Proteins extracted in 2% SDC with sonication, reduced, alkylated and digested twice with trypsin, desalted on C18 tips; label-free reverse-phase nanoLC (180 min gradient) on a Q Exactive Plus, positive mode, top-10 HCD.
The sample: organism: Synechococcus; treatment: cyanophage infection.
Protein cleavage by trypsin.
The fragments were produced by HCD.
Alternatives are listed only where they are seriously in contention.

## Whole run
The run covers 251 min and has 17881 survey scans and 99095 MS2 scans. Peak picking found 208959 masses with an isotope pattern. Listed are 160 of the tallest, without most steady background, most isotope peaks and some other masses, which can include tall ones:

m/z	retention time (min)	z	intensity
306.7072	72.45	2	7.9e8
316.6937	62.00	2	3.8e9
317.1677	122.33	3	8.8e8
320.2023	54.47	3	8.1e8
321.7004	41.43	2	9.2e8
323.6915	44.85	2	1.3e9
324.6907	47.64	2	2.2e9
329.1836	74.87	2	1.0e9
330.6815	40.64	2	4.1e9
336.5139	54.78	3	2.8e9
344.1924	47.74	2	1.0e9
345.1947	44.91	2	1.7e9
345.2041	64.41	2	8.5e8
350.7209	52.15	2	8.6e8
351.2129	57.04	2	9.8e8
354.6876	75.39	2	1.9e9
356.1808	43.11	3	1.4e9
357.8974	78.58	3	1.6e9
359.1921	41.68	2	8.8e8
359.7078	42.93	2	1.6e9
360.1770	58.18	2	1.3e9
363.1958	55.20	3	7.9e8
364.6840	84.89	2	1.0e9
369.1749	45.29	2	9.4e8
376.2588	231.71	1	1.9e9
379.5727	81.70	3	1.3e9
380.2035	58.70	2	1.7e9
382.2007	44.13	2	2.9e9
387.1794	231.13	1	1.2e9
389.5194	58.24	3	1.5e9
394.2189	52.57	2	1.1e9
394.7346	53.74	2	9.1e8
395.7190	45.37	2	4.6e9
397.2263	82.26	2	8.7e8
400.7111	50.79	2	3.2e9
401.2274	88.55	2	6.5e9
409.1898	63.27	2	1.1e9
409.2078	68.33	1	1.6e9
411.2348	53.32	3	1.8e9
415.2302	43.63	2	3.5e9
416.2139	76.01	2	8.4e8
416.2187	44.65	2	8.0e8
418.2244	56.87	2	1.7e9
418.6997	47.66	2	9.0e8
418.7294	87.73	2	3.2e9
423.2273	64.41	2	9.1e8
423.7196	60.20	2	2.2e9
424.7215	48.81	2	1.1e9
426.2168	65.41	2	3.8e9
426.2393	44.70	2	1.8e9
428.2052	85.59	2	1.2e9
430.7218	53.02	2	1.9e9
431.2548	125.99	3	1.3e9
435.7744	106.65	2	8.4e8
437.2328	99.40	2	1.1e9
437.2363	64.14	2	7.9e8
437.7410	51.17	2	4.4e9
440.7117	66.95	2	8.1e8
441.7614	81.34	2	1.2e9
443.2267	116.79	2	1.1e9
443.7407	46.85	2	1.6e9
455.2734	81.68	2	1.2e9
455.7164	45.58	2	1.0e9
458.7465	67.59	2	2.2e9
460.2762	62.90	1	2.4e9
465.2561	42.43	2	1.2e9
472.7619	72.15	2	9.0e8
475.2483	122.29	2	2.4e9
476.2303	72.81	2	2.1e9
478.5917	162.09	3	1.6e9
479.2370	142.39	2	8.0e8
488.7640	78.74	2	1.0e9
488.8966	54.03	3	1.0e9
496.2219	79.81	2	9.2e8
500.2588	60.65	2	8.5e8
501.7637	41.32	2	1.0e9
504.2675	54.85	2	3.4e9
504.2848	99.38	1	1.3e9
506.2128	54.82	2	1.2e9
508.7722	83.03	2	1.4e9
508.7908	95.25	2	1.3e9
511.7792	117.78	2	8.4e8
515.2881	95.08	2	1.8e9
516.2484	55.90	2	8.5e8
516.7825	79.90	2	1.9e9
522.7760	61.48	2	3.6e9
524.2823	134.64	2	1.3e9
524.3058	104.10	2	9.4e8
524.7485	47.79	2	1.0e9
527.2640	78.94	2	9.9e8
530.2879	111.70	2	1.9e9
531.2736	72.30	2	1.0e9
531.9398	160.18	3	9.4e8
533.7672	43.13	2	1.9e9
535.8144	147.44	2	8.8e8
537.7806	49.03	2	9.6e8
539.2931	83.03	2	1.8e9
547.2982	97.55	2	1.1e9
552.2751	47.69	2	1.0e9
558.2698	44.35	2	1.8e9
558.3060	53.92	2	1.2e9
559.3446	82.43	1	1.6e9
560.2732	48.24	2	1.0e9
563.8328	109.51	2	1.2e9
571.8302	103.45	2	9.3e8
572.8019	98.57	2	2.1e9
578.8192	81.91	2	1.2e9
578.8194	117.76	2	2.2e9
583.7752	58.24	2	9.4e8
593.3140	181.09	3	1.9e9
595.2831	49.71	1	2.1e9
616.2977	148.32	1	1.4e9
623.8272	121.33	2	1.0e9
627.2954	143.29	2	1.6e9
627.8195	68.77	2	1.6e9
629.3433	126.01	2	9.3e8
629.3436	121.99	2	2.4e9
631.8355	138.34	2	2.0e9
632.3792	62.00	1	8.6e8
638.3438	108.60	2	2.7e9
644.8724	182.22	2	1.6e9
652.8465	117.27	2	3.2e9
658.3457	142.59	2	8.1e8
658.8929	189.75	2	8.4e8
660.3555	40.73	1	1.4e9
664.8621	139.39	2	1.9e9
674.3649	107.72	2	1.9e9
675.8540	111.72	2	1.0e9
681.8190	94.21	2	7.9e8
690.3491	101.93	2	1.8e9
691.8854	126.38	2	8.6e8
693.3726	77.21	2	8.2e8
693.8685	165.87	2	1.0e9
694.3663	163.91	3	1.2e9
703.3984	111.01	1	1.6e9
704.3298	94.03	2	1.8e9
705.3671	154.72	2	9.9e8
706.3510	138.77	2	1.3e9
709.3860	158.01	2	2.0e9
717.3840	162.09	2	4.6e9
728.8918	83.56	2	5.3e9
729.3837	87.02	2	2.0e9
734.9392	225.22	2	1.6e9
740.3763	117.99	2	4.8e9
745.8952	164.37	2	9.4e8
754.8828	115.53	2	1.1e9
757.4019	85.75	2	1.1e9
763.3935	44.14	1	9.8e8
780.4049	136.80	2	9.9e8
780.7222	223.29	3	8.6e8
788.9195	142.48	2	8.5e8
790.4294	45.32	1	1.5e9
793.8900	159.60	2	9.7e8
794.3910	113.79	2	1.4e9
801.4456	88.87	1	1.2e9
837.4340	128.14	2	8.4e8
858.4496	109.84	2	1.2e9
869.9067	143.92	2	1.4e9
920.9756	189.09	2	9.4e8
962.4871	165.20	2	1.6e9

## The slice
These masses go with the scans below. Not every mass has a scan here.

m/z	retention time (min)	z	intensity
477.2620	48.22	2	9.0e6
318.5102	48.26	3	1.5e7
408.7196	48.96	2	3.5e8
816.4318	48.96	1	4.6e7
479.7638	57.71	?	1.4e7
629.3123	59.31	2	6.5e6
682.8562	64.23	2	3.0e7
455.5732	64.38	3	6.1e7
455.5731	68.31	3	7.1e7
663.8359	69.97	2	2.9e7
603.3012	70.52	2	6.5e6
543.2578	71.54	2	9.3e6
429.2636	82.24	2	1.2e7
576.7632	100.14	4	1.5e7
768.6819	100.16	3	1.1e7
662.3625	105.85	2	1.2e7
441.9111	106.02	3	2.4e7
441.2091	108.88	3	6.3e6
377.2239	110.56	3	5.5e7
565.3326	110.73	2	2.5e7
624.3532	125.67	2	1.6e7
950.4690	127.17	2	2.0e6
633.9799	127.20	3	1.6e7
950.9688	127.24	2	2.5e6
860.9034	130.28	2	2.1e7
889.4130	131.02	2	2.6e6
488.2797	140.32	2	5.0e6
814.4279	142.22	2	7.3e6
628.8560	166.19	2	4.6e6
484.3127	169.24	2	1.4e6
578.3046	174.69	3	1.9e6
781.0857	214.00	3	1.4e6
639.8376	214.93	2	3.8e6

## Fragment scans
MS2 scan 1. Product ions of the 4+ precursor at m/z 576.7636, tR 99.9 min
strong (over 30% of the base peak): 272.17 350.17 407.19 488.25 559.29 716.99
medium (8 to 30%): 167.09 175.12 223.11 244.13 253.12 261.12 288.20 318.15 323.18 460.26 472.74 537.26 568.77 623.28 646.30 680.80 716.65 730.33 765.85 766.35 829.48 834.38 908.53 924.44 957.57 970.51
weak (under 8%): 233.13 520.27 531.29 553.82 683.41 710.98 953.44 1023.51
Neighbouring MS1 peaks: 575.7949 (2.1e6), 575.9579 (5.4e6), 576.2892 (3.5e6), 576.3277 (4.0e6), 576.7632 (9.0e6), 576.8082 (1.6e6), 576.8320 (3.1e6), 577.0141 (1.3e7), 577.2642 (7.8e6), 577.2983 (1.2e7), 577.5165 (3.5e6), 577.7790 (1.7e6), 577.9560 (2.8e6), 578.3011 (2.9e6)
Top candidate: GVSYTEHAVDGDEPGRDAMAAR 0.90
Explained peaks: 175.12 y1+, 244.13 b3+, 350.17 internal VSY, 407.19 b4+, 472.74 y9++, 537.26 y10++, 623.28 y12++, 716.65 y20+++, 716.99 y20+++ M+1, 730.33 y14++, 765.85 y15++, 766.35 y15++ M+1, 834.38 y16++

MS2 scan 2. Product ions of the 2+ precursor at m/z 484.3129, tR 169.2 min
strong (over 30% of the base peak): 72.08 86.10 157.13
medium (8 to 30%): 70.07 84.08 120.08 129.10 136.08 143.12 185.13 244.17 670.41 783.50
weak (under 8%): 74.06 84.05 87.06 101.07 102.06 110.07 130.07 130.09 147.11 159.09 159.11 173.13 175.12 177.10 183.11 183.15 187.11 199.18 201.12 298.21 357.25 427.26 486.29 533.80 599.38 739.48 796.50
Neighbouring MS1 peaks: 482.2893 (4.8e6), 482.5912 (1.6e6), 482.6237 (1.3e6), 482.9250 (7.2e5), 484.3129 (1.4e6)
Top candidate: IAIIEALPK 0.80
Explained peaks: 70.07 P immonium, 84.05 E-H2O immonium, 84.08 K-NH3 immonium, 86.10 L/I immonium, 102.06 E immonium, 129.10 y1-H2O+, 130.09 y1-NH3+, 147.11 y1+, 157.13 a2+, 185.13 b2+, 244.17 y2+, 298.21 b3+, 357.25 y3+, 427.26 internal AIIE, 670.41 y6+, 783.50 y7+

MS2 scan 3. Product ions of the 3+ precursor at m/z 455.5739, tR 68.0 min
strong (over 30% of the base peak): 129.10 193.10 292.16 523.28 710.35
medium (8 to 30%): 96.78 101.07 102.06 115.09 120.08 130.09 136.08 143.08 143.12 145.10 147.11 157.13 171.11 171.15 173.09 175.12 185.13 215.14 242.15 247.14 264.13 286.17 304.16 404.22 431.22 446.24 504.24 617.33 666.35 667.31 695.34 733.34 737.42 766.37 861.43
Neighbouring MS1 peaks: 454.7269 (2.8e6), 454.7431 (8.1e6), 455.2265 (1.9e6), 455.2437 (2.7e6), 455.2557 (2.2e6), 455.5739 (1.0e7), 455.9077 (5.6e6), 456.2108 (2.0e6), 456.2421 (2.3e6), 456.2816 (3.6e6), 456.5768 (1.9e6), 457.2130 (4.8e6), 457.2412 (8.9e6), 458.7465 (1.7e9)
Top candidate: [Carbamidomethyl]-YVAIKEEEAQK 0.35
Explained peaks: 101.07 Q immonium, 102.06 E immonium, 129.10 y1-H2O+, 130.09 y1-NH3+, 136.08 Y immonium, 147.11 y1+, 193.10 a1+, 292.16 a2+, 431.22 y7++, 523.28 y9++, 733.34 y6+, 861.43 y7+

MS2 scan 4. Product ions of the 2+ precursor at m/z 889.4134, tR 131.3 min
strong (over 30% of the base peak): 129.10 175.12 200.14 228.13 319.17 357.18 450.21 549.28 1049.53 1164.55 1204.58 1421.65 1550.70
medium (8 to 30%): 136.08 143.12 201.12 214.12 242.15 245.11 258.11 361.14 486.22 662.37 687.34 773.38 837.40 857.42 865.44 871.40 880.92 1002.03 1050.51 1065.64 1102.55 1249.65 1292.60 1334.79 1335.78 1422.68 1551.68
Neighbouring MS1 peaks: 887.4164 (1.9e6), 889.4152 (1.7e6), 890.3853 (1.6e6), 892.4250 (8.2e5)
Top candidate: [Carbamidomethyl]-VAEEQNC[Carbamidomethyl]DLIVMGSR 0.60
Explained peaks: 129.10 a1+, 175.12 y1+, 200.14 a2+, 228.13 b2+, 258.11 internal EQ, 319.17 y3+, 357.18 b3+, 450.21 y4+, 486.22 b4+, 549.28 y5+, 662.37 y6+, 1050.51 y9+, 1164.55 y10+, 1292.60 y11+, 1421.65 y12+, 1550.70 y13+

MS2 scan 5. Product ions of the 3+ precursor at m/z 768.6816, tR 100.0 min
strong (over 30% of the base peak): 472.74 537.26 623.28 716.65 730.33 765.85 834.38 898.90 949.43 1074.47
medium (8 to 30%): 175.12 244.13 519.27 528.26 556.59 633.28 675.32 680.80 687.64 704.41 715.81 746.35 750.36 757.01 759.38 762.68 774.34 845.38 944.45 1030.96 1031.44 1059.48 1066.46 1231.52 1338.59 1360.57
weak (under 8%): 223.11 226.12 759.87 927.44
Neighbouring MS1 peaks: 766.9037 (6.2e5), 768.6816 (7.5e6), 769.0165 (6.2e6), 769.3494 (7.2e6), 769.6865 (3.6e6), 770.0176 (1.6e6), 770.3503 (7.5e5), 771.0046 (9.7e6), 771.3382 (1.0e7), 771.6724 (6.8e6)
Same neutral mass as scan 1, in a different charge state and at about the same time. Recurring here: that scan's y1+, y9++, y10++, y12++, y14++, y15++, y16++ and y20+++.
Top candidate: GVSYTEHAVDGDEPGRDAMAAR 0.99
Explained peaks: 175.12 y1+, 226.12 b3-H2O+, 244.13 b3+, 472.74 y9++, 519.27 y5+, 528.26 y10-H2O++, 537.26 y10++, 623.28 y12++, 687.64 y19+++, 716.65 y20+++, 730.33 y14++, 746.35 a7+, 762.68 parent-H2O+++, 765.85 y15++, 774.34 b7+, 834.38 y16++, 845.38 b8+, 898.90 y17++, 927.44 y9-NH3+, 944.45 b9+, 949.43 y18++, 1030.96 y19++, 1059.48 b10+, 1074.47 y20++, 1231.52 b12+, 1360.57 b13+

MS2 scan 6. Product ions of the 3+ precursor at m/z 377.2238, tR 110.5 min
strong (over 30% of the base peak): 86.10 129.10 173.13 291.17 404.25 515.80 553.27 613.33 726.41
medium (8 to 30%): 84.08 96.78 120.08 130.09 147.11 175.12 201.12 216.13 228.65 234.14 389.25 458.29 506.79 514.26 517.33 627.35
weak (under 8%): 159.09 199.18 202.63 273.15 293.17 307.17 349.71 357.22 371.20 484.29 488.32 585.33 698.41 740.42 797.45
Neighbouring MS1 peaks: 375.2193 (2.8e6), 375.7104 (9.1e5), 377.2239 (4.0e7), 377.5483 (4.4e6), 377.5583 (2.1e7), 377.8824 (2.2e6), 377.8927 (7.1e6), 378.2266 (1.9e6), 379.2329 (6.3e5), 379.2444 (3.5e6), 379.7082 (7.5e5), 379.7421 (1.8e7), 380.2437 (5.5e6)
Top candidate: VDRLELLGSK 0.99
Explained peaks: 84.08 K-NH3 immonium, 86.10 L/I immonium, 129.10 y1-H2O+, 130.09 y1-NH3+, 147.11 y1+, 202.63 y4++, 216.13 y2-H2O+, 234.14 y2+, 273.15 y3-H2O+, 291.17 y3+, 307.17 b5++, 371.20 b3+, 404.25 y4+, 458.29 y8++, 484.29 b4+, 506.79 y9-H2O++, 514.26 internal DRLE, 515.80 y9++, 517.33 y5+, 585.33 a5+, 613.33 b5+, 698.41 a6+, 726.41 b6+

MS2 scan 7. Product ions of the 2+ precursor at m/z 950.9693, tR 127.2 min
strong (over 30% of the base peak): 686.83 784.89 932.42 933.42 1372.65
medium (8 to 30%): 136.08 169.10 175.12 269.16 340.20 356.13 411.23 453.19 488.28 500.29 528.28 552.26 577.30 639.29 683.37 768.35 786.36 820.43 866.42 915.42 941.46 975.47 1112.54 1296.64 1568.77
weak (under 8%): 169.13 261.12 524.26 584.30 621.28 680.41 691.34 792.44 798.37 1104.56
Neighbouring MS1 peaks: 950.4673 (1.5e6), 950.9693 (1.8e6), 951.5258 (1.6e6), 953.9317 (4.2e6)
Top candidate: APYPVPYHGVSEEDALR isolated at M+1 0.90
Explained peaks: 136.08 Y immonium, 169.10 b2+, 175.12 y1+, 500.29 a5+, 528.28 b5+, 686.83 y12++, 784.89 y14++, 866.42 y15++, 941.46 parent-H2O++, 975.47 y9+, 1112.54 y10+, 1372.65 y12+, 1568.77 y14+

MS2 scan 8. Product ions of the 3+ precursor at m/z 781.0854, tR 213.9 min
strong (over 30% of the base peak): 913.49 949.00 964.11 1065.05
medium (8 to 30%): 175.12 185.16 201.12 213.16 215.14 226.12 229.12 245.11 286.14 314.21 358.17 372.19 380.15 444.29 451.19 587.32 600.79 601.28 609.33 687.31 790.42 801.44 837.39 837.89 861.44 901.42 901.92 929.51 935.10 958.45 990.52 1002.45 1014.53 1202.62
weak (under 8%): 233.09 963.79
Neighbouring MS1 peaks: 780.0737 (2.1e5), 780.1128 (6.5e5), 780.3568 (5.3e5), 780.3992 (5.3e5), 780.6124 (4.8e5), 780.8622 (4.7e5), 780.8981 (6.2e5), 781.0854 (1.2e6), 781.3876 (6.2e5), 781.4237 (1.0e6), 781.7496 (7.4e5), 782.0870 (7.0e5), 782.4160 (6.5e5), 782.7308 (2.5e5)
Top candidate: VLTMAPQISDDLKGALEDGLVR 0.90
Explained peaks: 175.12 y1+, 185.16 a2+, 201.12 internal IS, 213.16 b2+, 215.14 internal LT, 226.12 internal PQ, 229.12 internal DL, 233.09 internal TM, 286.14 internal DGL, 314.21 b3+, 444.29 y4+, 801.44 y7+, 913.49 y17++, 929.51 y9+, 949.00 y18++, 1014.53 y19++, 1065.05 y20++

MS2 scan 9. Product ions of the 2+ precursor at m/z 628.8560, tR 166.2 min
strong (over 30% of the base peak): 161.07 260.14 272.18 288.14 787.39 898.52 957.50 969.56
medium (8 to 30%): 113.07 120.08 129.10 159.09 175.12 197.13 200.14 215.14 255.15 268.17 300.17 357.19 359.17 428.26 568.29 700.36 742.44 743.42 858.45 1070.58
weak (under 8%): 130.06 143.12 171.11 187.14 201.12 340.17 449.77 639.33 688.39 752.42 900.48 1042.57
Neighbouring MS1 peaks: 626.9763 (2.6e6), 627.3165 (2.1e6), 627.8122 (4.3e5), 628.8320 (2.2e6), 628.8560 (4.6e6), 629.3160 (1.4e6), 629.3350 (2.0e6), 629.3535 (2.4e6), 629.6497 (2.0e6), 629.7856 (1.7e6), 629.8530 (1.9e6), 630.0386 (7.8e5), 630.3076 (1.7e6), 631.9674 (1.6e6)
Top candidate: ITAIDAMIPVGR 0.90
Explained peaks: 175.12 y1+, 187.14 a2+, 197.13 b2-H2O+, 215.14 b2+, 268.17 b3-H2O+, 428.26 y4+, 743.42 y7+, 858.45 y8+, 1042.57 y10+

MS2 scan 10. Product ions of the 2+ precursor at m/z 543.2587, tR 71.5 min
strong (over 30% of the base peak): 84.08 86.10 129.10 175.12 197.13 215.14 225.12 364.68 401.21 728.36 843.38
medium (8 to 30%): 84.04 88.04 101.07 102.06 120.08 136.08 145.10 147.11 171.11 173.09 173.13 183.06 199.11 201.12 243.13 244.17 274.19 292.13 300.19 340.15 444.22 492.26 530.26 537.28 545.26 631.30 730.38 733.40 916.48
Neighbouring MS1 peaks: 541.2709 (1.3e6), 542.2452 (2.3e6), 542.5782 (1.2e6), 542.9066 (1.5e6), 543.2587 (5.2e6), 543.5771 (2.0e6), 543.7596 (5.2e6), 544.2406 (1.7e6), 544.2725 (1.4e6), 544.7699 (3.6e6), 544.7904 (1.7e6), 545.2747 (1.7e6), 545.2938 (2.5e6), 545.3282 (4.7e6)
Top candidate: ELDPTEPER 0.99
Explained peaks: 84.04 E-H2O immonium, 86.10 L/I immonium, 88.04 D immonium, 102.06 a1+, 171.11 internal PT-CO, 175.12 y1+, 199.11 internal PT, 215.14 a2+, 225.12 b2-H2O+, 243.13 b2+, 340.15 b3-H2O+, 364.68 y6++, 401.21 y3+, 530.26 y4+, 631.30 y5+, 728.36 y6+, 843.38 y7+

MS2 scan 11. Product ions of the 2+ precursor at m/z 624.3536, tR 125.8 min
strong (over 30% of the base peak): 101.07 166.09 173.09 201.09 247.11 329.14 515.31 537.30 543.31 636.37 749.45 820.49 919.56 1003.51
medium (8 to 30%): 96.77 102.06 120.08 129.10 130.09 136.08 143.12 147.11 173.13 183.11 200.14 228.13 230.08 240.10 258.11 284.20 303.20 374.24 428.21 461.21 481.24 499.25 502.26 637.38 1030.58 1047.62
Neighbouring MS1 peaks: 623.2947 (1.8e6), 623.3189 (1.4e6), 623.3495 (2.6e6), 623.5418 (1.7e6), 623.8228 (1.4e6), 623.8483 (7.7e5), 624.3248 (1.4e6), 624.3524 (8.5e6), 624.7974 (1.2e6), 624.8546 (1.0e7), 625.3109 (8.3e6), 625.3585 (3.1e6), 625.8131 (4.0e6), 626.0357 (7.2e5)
Top candidate: AEQVAIVYAGVK 0.99
Explained peaks: 101.07 Q immonium, 102.06 E immonium, 129.10 y1-H2O+, 130.09 y1-NH3+, 136.08 Y immonium, 147.11 y1+, 173.09 a2+, 200.14 internal QV-CO, 201.09 b2+, 228.13 internal QV, 240.10 internal EQ-H2O, 258.11 internal EQ, 284.20 internal VAI, 303.20 y3+, 329.14 b3+, 374.24 y4+, 428.21 b4+, 481.24 b5-H2O+, 499.25 b5+, 537.30 y5+, 636.37 y6+, 749.45 y7+, 820.49 y8+, 919.56 y9+, 1030.58 y10-NH3+, 1047.62 y10+

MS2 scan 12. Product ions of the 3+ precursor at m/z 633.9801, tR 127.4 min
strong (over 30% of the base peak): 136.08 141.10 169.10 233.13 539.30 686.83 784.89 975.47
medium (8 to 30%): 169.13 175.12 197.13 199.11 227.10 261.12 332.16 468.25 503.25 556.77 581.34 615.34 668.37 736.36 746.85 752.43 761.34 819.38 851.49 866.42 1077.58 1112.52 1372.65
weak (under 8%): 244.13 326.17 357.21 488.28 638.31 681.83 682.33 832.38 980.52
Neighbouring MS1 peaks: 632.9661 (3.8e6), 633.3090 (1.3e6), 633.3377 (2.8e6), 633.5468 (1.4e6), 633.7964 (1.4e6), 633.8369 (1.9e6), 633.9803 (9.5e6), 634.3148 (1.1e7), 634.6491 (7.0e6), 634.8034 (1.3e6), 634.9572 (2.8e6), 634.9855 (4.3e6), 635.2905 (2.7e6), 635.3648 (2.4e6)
Top candidate: APYPVPYHGVSEEDALR 0.98
Explained peaks: 136.08 Y immonium, 141.10 a2+, 169.10 b2+, 169.13 internal PV-CO, 175.12 y1+, 197.13 internal PV, 233.13 internal PY-CO, 244.13 internal GVS, 261.12 internal PY, 332.16 b3+, 556.77 y10++, 686.83 y12++, 736.36 y13++, 784.89 y14++, 819.38 y7+, 866.42 y15++, 975.47 y9+, 1372.65 y12+

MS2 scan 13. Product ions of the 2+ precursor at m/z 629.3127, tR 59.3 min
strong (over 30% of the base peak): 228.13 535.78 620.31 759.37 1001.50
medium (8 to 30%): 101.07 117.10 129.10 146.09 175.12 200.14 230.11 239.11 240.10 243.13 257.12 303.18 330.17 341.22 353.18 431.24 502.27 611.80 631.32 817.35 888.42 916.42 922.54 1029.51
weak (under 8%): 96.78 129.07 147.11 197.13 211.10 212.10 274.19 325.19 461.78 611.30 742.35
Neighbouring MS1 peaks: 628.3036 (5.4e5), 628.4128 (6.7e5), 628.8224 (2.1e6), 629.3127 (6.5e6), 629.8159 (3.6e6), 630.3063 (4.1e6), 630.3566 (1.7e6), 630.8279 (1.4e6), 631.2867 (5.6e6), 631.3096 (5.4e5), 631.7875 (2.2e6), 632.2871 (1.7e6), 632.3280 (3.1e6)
Top candidate: QQLEQEAQQR 0.99
Explained peaks: 101.07 a1+, 175.12 y1+, 239.11 b2-H2O+, 240.10 b2-NH3+, 243.13 internal LE, 257.12 b2+, 303.18 y2+, 353.18 b3-NH3+, 431.24 y3+, 502.27 y4+, 620.31 parent-H2O++, 631.32 y5+, 742.35 y6-NH3+, 759.37 y6+, 888.42 y7+, 1001.50 y8+

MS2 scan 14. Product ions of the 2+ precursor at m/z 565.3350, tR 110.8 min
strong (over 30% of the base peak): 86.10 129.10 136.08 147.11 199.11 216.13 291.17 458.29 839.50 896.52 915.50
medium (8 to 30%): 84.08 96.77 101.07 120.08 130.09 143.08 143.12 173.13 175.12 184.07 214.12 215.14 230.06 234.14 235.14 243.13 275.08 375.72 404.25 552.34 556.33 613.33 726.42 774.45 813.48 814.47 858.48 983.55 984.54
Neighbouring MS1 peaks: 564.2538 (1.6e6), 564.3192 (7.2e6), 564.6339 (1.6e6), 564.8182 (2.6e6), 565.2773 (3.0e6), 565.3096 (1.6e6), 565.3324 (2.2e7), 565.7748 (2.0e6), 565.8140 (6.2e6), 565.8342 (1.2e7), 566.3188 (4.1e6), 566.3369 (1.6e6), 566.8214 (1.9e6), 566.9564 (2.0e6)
The same neutral mass as scan 6, in a different charge state and at about the same time. Shared peaks include that scan's b5+, b6+, y1+, y2+, y3+, y4+ and y8++.
Top candidate: VDRLELLGSK 0.99
Explained peaks: 84.08 K-NH3 immonium, 86.10 L/I immonium, 129.10 y1-H2O+, 130.09 y1-NH3+, 147.11 y1+, 215.14 internal LE-CO, 216.13 y2-H2O+, 234.14 y2+, 243.13 internal LE, 291.17 y3+, 404.25 y4+, 458.29 y8++, 556.33 parent-H2O++, 613.33 b5+, 726.42 b6+, 839.50 b7+, 896.52 b8+, 983.55 b9+

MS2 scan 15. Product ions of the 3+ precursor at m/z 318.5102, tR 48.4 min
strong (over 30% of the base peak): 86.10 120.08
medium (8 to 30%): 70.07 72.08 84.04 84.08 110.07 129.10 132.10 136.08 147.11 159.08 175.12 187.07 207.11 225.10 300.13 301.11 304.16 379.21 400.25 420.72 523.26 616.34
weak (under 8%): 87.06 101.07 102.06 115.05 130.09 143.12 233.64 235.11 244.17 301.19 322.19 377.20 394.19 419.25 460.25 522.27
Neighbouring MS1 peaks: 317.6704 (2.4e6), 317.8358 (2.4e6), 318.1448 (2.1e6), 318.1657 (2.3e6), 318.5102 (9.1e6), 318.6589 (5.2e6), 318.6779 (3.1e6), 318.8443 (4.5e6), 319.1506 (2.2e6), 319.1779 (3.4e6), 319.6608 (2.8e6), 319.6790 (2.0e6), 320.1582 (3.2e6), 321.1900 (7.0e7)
Top candidate: ISHGVGVER 0.99
Explained peaks: 72.08 V immonium, 84.04 E-H2O immonium, 86.10 L/I immonium, 102.06 E immonium, 110.07 H immonium, 175.12 y1+, 304.16 y2+, 377.20 y7++, 420.72 y8++, 460.25 y4+, 616.34 y6+

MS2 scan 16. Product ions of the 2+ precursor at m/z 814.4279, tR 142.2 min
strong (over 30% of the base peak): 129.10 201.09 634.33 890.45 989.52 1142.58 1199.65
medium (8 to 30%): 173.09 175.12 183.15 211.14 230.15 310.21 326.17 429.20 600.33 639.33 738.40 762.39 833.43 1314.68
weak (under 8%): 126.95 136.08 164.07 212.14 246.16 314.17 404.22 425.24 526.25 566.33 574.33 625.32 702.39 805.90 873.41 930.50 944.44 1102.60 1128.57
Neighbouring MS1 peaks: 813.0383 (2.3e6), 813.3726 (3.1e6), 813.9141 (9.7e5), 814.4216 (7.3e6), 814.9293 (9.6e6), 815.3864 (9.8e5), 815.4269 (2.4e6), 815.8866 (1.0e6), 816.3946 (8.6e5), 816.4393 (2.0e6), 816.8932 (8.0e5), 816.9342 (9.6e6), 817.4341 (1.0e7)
Top candidate: AEIDPLVGAQPYQAR 0.99
Explained peaks: 136.08 Y immonium, 173.09 a2+, 175.12 y1+, 183.15 internal PL-CO, 201.09 b2+, 211.14 internal PL, 246.16 y2+, 310.21 internal PLV, 314.17 b3+, 326.17 internal IDP, 425.24 internal DPLV, 429.20 b4+, 526.25 b5+, 600.33 y11++, 634.33 y5+, 639.33 b6+, 738.40 b7+, 762.39 y6+, 805.90 parent-NH3++, 833.43 y7+, 873.41 y8-NH3+, 890.45 y8+, 989.52 y9+, 1102.60 y10+, 1199.65 y11+, 1314.68 y12+

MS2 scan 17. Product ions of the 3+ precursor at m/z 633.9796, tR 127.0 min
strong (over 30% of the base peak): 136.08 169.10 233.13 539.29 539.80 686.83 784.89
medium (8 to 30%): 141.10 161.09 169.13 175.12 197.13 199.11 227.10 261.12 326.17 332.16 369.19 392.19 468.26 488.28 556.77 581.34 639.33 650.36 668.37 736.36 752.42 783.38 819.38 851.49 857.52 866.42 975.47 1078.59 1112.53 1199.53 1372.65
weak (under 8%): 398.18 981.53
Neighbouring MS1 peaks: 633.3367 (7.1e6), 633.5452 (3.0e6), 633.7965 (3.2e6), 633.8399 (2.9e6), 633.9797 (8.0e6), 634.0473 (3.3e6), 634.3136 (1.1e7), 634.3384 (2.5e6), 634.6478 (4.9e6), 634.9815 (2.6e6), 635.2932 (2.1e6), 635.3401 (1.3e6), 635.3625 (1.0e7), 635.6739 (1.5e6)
Same precursor as scan 12 and at about the same time. The peaks in common include that scan's y7+, y9+, y10++, y12+, y12++, y13++, y14++ and y15++.
Top candidate: APYPVPYHGVSEEDALR 0.98
Explained peaks: 136.08 Y immonium, 141.10 a2+, 169.10 b2+, 169.13 internal PV-CO, 175.12 y1+, 197.13 internal PV, 233.13 internal PY-CO, 261.12 internal PY, 332.16 b3+, 398.18 internal PYH, 556.77 y10++, 686.83 y12++, 736.36 y13++, 784.89 y14++, 819.38 y7+, 866.42 y15++, 975.47 y9+, 1112.53 y10+, 1372.65 y12+

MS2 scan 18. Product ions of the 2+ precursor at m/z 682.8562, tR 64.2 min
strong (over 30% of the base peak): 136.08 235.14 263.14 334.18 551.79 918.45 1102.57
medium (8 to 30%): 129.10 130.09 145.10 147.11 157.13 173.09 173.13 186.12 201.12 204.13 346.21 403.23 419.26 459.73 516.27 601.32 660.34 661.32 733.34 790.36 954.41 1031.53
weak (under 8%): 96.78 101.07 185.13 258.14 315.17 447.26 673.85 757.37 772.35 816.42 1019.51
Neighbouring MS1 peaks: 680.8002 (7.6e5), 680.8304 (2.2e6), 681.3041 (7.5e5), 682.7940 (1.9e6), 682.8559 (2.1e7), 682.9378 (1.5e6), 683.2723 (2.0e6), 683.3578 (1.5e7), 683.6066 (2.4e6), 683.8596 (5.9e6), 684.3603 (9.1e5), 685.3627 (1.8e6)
Top candidate: YVAIKEEE[Carbamidomethyl]AQK 0.35 / YVAIKEE[Carbamidomethyl]EAQK 0.30
The peaks do not settle the modification site.
Explained peaks, taking the likeliest candidate: 101.07 Q immonium, 129.10 y1-H2O+, 130.09 y1-NH3+, 136.08 Y immonium, 147.11 y1+, 157.13 internal AI-CO, 185.13 internal AI, 235.14 a2+, 258.14 y2-NH3+, 263.14 b2+, 334.18 b3+, 346.21 y3+, 419.26 a4+, 447.26 b4+, 459.73 y7++, 516.27 y8++, 551.79 y9++, 601.32 y10++, 661.32 y5+, 673.85 parent-H2O++, 772.35 y6-H2O+, 790.36 y6+, 816.42 b7-NH3+, 918.45 y7+, 1019.51 b8+, 1031.53 y8+, 1102.57 y9+

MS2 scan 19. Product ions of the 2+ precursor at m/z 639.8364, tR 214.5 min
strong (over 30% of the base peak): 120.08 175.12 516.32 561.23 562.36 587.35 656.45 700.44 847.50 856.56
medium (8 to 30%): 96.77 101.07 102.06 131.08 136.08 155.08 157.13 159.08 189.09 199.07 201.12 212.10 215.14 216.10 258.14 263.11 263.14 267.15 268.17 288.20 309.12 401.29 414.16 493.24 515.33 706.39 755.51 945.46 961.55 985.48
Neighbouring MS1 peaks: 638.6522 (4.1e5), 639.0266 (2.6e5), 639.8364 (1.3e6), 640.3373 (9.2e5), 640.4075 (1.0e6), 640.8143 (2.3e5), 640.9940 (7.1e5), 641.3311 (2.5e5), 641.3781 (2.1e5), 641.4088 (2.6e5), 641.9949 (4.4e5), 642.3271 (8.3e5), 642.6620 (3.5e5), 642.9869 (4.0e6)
Top candidate: ESTNFLADLLR 0.99
Explained peaks: 102.06 a1+, 120.08 F immonium, 175.12 y1+, 189.09 a2+, 199.07 b2-H2O+, 216.10 internal TN, 288.20 y2+, 401.29 y3+, 414.16 b4-H2O+, 516.32 y4+, 561.23 b5-H2O+, 587.35 y5+, 700.44 y6+, 847.50 y7+, 961.55 y8+

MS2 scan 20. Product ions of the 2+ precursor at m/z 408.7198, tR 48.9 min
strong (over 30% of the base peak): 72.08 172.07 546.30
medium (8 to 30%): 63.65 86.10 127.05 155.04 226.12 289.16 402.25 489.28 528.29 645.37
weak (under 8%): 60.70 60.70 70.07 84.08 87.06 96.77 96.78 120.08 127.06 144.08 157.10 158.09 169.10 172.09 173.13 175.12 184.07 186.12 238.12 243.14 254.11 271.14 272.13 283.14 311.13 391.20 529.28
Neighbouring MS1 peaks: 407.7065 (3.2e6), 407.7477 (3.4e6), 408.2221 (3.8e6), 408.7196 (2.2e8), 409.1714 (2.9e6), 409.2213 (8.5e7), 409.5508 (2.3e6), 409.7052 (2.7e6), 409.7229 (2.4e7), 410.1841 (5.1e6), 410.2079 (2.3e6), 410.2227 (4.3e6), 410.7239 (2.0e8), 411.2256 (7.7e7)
Top candidate: GNVGSINR 0.99
Explained peaks: 72.08 V immonium, 86.10 L/I immonium, 87.06 N immonium, 144.08 a2+, 155.04 b2-NH3+, 157.10 internal VG, 158.09 y1-NH3+, 172.07 b2+, 175.12 y1+, 243.14 a3+, 254.11 b3-NH3+, 271.14 b3+, 272.13 y2-NH3+, 289.16 y2+, 311.13 b4-NH3+, 402.25 y3+, 489.28 y4+, 546.30 y5+, 645.37 y6+

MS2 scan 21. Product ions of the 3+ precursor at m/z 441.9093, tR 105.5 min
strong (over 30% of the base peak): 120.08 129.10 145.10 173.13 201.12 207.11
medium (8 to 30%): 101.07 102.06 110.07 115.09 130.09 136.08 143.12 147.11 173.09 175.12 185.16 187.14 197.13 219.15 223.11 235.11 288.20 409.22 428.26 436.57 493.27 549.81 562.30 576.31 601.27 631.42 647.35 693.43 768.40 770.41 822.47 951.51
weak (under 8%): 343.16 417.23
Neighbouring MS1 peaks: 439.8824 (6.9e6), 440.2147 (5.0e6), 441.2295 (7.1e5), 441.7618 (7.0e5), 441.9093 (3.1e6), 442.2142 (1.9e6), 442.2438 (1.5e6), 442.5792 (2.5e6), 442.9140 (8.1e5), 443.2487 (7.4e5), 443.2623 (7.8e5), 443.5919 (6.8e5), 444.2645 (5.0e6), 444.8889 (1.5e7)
Top candidate: TVTAEESAFLKK 0.90
Explained peaks: 102.06 E immonium, 120.08 F immonium, 129.10 y1-H2O+, 130.09 y1-NH3+, 147.11 y1+, 173.13 a2+, 201.12 b2+, 562.30 y10++, 693.43 y6+, 822.47 y7+, 951.51 y8+

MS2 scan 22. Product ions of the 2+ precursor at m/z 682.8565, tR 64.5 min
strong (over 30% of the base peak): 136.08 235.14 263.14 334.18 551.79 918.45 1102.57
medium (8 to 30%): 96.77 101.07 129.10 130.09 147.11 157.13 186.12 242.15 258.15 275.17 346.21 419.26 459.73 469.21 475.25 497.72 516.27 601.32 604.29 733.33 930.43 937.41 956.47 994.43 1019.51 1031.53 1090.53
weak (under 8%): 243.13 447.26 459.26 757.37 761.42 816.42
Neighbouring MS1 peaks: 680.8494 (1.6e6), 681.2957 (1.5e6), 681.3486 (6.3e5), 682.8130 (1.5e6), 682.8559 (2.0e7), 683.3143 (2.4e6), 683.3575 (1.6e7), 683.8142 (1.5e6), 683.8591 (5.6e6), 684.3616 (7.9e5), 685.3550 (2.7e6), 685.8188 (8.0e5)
Top candidate: YVAIK[Carbamidomethyl]EEEAQK 0.75
Explained peaks: 101.07 Q immonium, 129.10 y1-H2O+, 130.09 y1-NH3+, 136.08 Y immonium, 147.11 y1+, 235.14 a2+, 258.15 y2-NH3+, 263.14 b2+, 275.17 y2+, 334.18 b3+, 346.21 y3+, 419.26 a4+, 447.26 b4+, 459.73 y7++, 475.25 y4+, 516.27 y8++, 551.79 y9++, 601.32 y10++, 604.29 y5+, 733.33 y6+, 761.42 b6+, 918.45 y7+, 1019.51 b8+, 1031.53 y8+, 1090.53 b9+, 1102.57 y9+

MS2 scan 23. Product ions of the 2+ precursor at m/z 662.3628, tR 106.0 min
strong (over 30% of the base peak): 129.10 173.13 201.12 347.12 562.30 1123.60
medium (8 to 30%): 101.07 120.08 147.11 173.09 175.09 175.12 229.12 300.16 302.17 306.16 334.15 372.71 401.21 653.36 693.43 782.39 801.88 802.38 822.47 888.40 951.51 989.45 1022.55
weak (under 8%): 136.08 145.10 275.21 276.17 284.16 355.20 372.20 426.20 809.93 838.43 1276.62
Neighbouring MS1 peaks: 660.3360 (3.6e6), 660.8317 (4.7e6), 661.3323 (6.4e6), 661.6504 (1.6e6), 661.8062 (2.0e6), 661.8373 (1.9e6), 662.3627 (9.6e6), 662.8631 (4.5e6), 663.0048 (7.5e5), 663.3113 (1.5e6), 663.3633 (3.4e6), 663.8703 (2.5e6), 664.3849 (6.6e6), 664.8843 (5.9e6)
The same neutral mass as scan 21, at another charge. Recurring here: that scan's b2+, y1+, y6+, y7+, y8+ and y10++.
Top candidate: TVTAEESAFLKK 0.99
Explained peaks: 120.08 F immonium, 129.10 y1-H2O+, 145.10 internal TA-CO, 147.11 y1+, 173.09 internal TA, 173.13 a2+, 201.12 b2+, 275.21 y2+, 284.16 b3-H2O+, 302.17 b3+, 355.20 b4-H2O+, 562.30 y10++, 653.36 parent-H2O++, 693.43 y6+, 822.47 y7+, 951.51 y8+, 1022.55 y9+, 1123.60 y10+

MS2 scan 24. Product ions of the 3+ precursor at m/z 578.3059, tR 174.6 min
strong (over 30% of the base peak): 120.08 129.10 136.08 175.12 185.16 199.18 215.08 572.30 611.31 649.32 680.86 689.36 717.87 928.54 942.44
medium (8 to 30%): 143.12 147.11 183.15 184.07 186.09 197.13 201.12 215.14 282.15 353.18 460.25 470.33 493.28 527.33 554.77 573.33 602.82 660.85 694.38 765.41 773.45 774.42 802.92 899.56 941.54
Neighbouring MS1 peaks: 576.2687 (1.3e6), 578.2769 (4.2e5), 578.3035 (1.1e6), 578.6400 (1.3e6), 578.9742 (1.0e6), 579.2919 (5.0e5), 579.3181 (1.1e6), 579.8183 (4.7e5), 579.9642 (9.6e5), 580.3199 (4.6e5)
Top candidate: QGLGGVIEAYEEVGRR 0.99
Explained peaks: 136.08 Y immonium, 175.12 y1+, 186.09 b2+, 282.15 b3-NH3+, 554.77 y9++, 572.30 parent-H2O+++, 611.31 y10++, 660.85 y11++, 689.36 y12++, 717.87 y13++, 765.41 y14-H2O++, 802.92 y15++

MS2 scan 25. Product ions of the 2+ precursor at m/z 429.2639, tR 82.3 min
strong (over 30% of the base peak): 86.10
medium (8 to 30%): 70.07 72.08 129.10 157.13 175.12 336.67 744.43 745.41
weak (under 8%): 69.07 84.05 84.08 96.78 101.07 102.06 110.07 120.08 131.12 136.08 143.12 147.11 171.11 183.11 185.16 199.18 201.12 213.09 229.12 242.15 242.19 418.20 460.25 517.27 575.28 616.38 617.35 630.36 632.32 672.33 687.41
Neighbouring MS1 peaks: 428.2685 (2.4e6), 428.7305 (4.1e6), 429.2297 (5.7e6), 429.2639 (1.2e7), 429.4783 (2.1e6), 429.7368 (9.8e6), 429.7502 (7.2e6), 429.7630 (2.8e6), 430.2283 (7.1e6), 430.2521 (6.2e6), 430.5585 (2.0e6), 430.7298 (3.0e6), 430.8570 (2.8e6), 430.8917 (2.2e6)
Top candidate: IGAGSVVVR 0.95
Explained peaks: 72.08 V immonium, 86.10 L/I immonium, 143.12 a2+, 171.11 b2+, 175.12 y1+, 242.15 b3+, 616.38 y6+, 687.41 y7+, 744.43 y8+

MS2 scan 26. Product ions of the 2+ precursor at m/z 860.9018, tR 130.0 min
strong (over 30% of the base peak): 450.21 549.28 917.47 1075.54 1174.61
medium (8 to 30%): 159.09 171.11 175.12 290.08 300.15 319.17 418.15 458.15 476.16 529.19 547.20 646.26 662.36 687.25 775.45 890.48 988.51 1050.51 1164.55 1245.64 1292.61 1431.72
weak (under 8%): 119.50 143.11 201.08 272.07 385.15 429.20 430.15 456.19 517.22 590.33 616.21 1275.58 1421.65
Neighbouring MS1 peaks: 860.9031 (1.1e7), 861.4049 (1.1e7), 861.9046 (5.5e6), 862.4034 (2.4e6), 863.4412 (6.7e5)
Top candidate: VAEEQNC[Carbamidomethyl]DLIVMGSR 0.99
Explained peaks: 300.15 b3+, 319.17 y3+, 429.20 b4+, 450.21 y4+, 549.28 y5+, 662.36 y6+, 775.45 y7+, 890.48 y8+, 1050.51 y9+, 1164.55 y10+, 1275.58 y11-NH3+, 1292.61 y11+, 1421.65 y12+

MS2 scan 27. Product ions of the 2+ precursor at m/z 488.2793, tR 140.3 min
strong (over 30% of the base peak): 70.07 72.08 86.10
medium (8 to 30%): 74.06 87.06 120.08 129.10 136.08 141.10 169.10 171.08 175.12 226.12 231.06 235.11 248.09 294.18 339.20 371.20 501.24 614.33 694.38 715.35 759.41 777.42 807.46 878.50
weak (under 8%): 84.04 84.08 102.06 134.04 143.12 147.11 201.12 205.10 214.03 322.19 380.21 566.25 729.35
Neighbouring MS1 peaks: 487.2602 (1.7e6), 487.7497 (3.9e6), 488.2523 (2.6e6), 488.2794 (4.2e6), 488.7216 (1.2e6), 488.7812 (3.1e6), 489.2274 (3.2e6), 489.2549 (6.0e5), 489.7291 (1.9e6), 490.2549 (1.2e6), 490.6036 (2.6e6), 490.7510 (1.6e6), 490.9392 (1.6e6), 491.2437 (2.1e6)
Top candidate: PALTIGEFK 0.99
Explained peaks: 70.07 P immonium, 74.06 T immonium, 84.04 E-H2O immonium, 84.08 K-NH3 immonium, 86.10 L/I immonium, 102.06 E immonium, 120.08 F immonium, 129.10 y1-H2O+, 141.10 a2+, 147.11 y1+, 169.10 b2+, 294.18 y2+, 694.38 y6+, 807.46 y7+, 878.50 y8+

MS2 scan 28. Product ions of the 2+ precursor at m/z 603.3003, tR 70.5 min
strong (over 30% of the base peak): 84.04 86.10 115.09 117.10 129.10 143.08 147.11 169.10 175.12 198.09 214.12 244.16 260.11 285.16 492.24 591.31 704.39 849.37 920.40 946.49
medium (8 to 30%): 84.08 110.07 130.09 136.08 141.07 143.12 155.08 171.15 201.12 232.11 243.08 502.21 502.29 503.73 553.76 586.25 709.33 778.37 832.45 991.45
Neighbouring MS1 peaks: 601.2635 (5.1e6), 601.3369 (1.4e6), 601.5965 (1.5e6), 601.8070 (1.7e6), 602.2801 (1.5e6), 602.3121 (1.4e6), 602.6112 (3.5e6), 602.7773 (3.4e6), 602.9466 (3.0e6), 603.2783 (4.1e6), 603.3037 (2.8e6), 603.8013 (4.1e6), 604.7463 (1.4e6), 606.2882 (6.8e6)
Top candidate: VC[Carbamidomethyl]NQIVSTER 0.99
Explained peaks: 84.04 E-H2O immonium, 86.10 L/I immonium, 175.12 y1+, 232.11 a2+, 260.11 b2+, 492.24 y4+, 502.21 b4+, 553.76 y9++, 591.31 y5+, 704.39 y6+, 832.45 y7+, 946.49 y8+
Probably mixed in: AAAAADDM[Oxidation]DLPK (2+), giving 143.08 b2+, 147.11 y1+, 214.12 b3+, 244.16 y2+, 285.16 b4+, 586.25 b7+, 849.37 y7+, 920.40 y8+

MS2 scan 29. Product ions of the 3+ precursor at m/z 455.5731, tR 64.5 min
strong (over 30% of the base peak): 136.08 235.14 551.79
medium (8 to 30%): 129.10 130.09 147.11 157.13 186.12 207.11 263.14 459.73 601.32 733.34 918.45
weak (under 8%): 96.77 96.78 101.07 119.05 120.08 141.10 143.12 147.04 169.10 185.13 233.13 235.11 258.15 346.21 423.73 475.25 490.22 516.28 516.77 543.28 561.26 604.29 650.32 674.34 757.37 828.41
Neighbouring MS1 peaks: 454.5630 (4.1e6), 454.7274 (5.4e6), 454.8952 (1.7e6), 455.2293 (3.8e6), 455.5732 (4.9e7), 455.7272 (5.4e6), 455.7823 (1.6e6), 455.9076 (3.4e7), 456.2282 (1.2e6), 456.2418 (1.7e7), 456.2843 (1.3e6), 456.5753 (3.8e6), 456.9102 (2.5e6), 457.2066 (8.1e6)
Top candidate: YVAIK[Carbamidomethyl]EEEAQK 0.75
Explained peaks: 101.07 Q immonium, 129.10 y1-H2O+, 130.09 y1-NH3+, 136.08 Y immonium, 147.11 y1+, 157.13 internal AI-CO, 185.13 internal AI, 235.14 a2+, 258.15 y2-NH3+, 263.14 b2+, 346.21 y3+, 459.73 y7++, 475.25 y4+, 516.28 y8++, 516.77 y8++ M+1, 543.28 y9-NH3++, 551.79 y9++, 601.32 y10++, 604.29 y5+, 733.34 y6+, 918.45 y7+

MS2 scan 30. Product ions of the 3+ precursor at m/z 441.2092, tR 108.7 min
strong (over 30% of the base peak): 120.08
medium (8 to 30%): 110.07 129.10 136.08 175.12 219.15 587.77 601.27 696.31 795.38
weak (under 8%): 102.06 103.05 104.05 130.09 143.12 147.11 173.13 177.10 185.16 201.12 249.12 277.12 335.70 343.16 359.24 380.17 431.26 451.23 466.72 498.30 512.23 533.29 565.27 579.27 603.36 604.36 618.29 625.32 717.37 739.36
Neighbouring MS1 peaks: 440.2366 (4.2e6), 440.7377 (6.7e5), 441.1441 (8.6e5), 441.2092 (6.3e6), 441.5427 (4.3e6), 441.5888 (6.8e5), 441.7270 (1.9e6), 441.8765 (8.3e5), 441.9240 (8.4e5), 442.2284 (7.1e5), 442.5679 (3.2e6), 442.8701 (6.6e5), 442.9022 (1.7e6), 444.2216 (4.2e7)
Top candidate: FGNAHVMNFER 0.99
Explained peaks: 102.06 E immonium, 104.05 M immonium, 110.07 H immonium, 120.08 F immonium, 175.12 y1+, 177.10 a2+, 249.12 internal FE-CO, 277.12 internal FE, 380.17 internal GNAH, 451.23 y3+, 466.72 y7++, 565.27 y4+, 587.77 y10++, 696.31 y5+, 795.38 y6+

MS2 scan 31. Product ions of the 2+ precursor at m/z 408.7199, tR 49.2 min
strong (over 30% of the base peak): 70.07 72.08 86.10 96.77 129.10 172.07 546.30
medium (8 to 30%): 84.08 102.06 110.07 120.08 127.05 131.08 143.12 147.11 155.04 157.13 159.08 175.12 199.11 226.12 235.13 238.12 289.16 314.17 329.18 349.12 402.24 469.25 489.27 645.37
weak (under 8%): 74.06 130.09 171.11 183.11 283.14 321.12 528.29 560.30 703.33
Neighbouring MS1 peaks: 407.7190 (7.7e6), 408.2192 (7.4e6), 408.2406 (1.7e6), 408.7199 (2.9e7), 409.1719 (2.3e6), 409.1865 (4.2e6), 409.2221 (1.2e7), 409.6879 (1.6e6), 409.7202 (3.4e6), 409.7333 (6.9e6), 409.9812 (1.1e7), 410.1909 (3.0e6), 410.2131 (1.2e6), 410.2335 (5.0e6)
Same precursor as scan 20 and at about the same time. Shared peaks include that scan's b2+, y1+, y2+, y3+, y4+, y5+ and y6+.
Top candidate: GNVGSINR 0.99
Explained peaks: 72.08 V immonium, 86.10 L/I immonium, 155.04 b2-NH3+, 172.07 b2+, 175.12 y1+, 289.16 y2+, 402.24 y3+, 489.27 y4+, 528.29 y5-H2O+, 546.30 y5+, 645.37 y6+

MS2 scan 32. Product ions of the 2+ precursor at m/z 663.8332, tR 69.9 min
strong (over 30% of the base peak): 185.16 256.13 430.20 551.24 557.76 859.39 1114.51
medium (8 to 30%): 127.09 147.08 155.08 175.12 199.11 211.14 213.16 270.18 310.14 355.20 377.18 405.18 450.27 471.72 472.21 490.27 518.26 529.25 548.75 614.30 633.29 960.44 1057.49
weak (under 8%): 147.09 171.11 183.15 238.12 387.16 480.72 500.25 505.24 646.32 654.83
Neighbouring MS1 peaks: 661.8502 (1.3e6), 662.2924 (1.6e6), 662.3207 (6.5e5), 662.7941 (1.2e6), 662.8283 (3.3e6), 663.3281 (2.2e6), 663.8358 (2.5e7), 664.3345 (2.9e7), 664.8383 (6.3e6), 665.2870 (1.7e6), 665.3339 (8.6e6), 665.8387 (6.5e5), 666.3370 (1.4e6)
Top candidate: VLGPTPEQQSDR 0.99
Explained peaks: 127.09 internal GP-CO, 155.08 internal GP, 171.11 internal LG, 175.12 y1+, 185.16 a2+, 199.11 internal PT, 213.16 b2+, 238.12 internal GPT-H2O, 256.13 internal GPT, 270.18 b3+, 377.18 y3+, 430.20 y7++, 450.27 b5-H2O+, 471.72 y8-H2O++, 472.21 y8-NH3++, 480.72 y8++, 505.24 y4+, 529.25 y9++, 548.75 y10-H2O++, 557.76 y10++, 614.30 y11++, 633.29 y5+, 654.83 parent-H2O++, 859.39 y7+, 960.44 y8+, 1057.49 y9+, 1114.51 y10+

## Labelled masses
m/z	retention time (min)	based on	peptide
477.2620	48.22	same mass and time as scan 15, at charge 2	ISHGVGVER
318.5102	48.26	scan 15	ISHGVGVER
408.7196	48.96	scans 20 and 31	GNVGSINR
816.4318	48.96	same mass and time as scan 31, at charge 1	GNVGSINR
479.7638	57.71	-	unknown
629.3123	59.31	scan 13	QQLEQEAQQR
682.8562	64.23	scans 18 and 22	YVAIK[Carbamidomethyl]EEEAQK (uncertain)
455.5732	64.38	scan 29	YVAIK[Carbamidomethyl]EEEAQK (uncertain)
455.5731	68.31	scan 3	[Carbamidomethyl]-YVAIKEEEAQK (only a guess)
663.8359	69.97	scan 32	VLGPTPEQQSDR
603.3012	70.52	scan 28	VC[Carbamidomethyl]NQIVSTER
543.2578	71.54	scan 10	ELDPTEPER
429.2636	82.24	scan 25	IGAGSVVVR
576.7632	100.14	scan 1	GVSYTEHAVDGDEPGRDAMAAR
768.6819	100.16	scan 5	GVSYTEHAVDGDEPGRDAMAAR
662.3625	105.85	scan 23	TVTAEESAFLKK
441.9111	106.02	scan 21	TVTAEESAFLKK
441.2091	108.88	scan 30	FGNAHVMNFER
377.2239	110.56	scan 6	VDRLELLGSK
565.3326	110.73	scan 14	VDRLELLGSK
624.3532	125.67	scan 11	AEQVAIVYAGVK
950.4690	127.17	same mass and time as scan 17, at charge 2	APYPVPYHGVSEEDALR
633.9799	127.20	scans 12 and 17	APYPVPYHGVSEEDALR
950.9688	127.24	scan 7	APYPVPYHGVSEEDALR isolated at M+1
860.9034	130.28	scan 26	VAEEQNC[Carbamidomethyl]DLIVMGSR
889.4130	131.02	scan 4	[Carbamidomethyl]-VAEEQNC[Carbamidomethyl]DLIVMGSR (uncertain)
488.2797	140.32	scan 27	PALTIGEFK
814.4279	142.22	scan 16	AEIDPLVGAQPYQAR
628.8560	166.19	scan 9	ITAIDAMIPVGR
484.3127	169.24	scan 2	IAIIEALPK (uncertain)
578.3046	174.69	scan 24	QGLGGVIEAYEEVGRR
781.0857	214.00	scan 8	VLTMAPQISDDLKGALEDGLVR
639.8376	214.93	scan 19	ESTNFLADLLR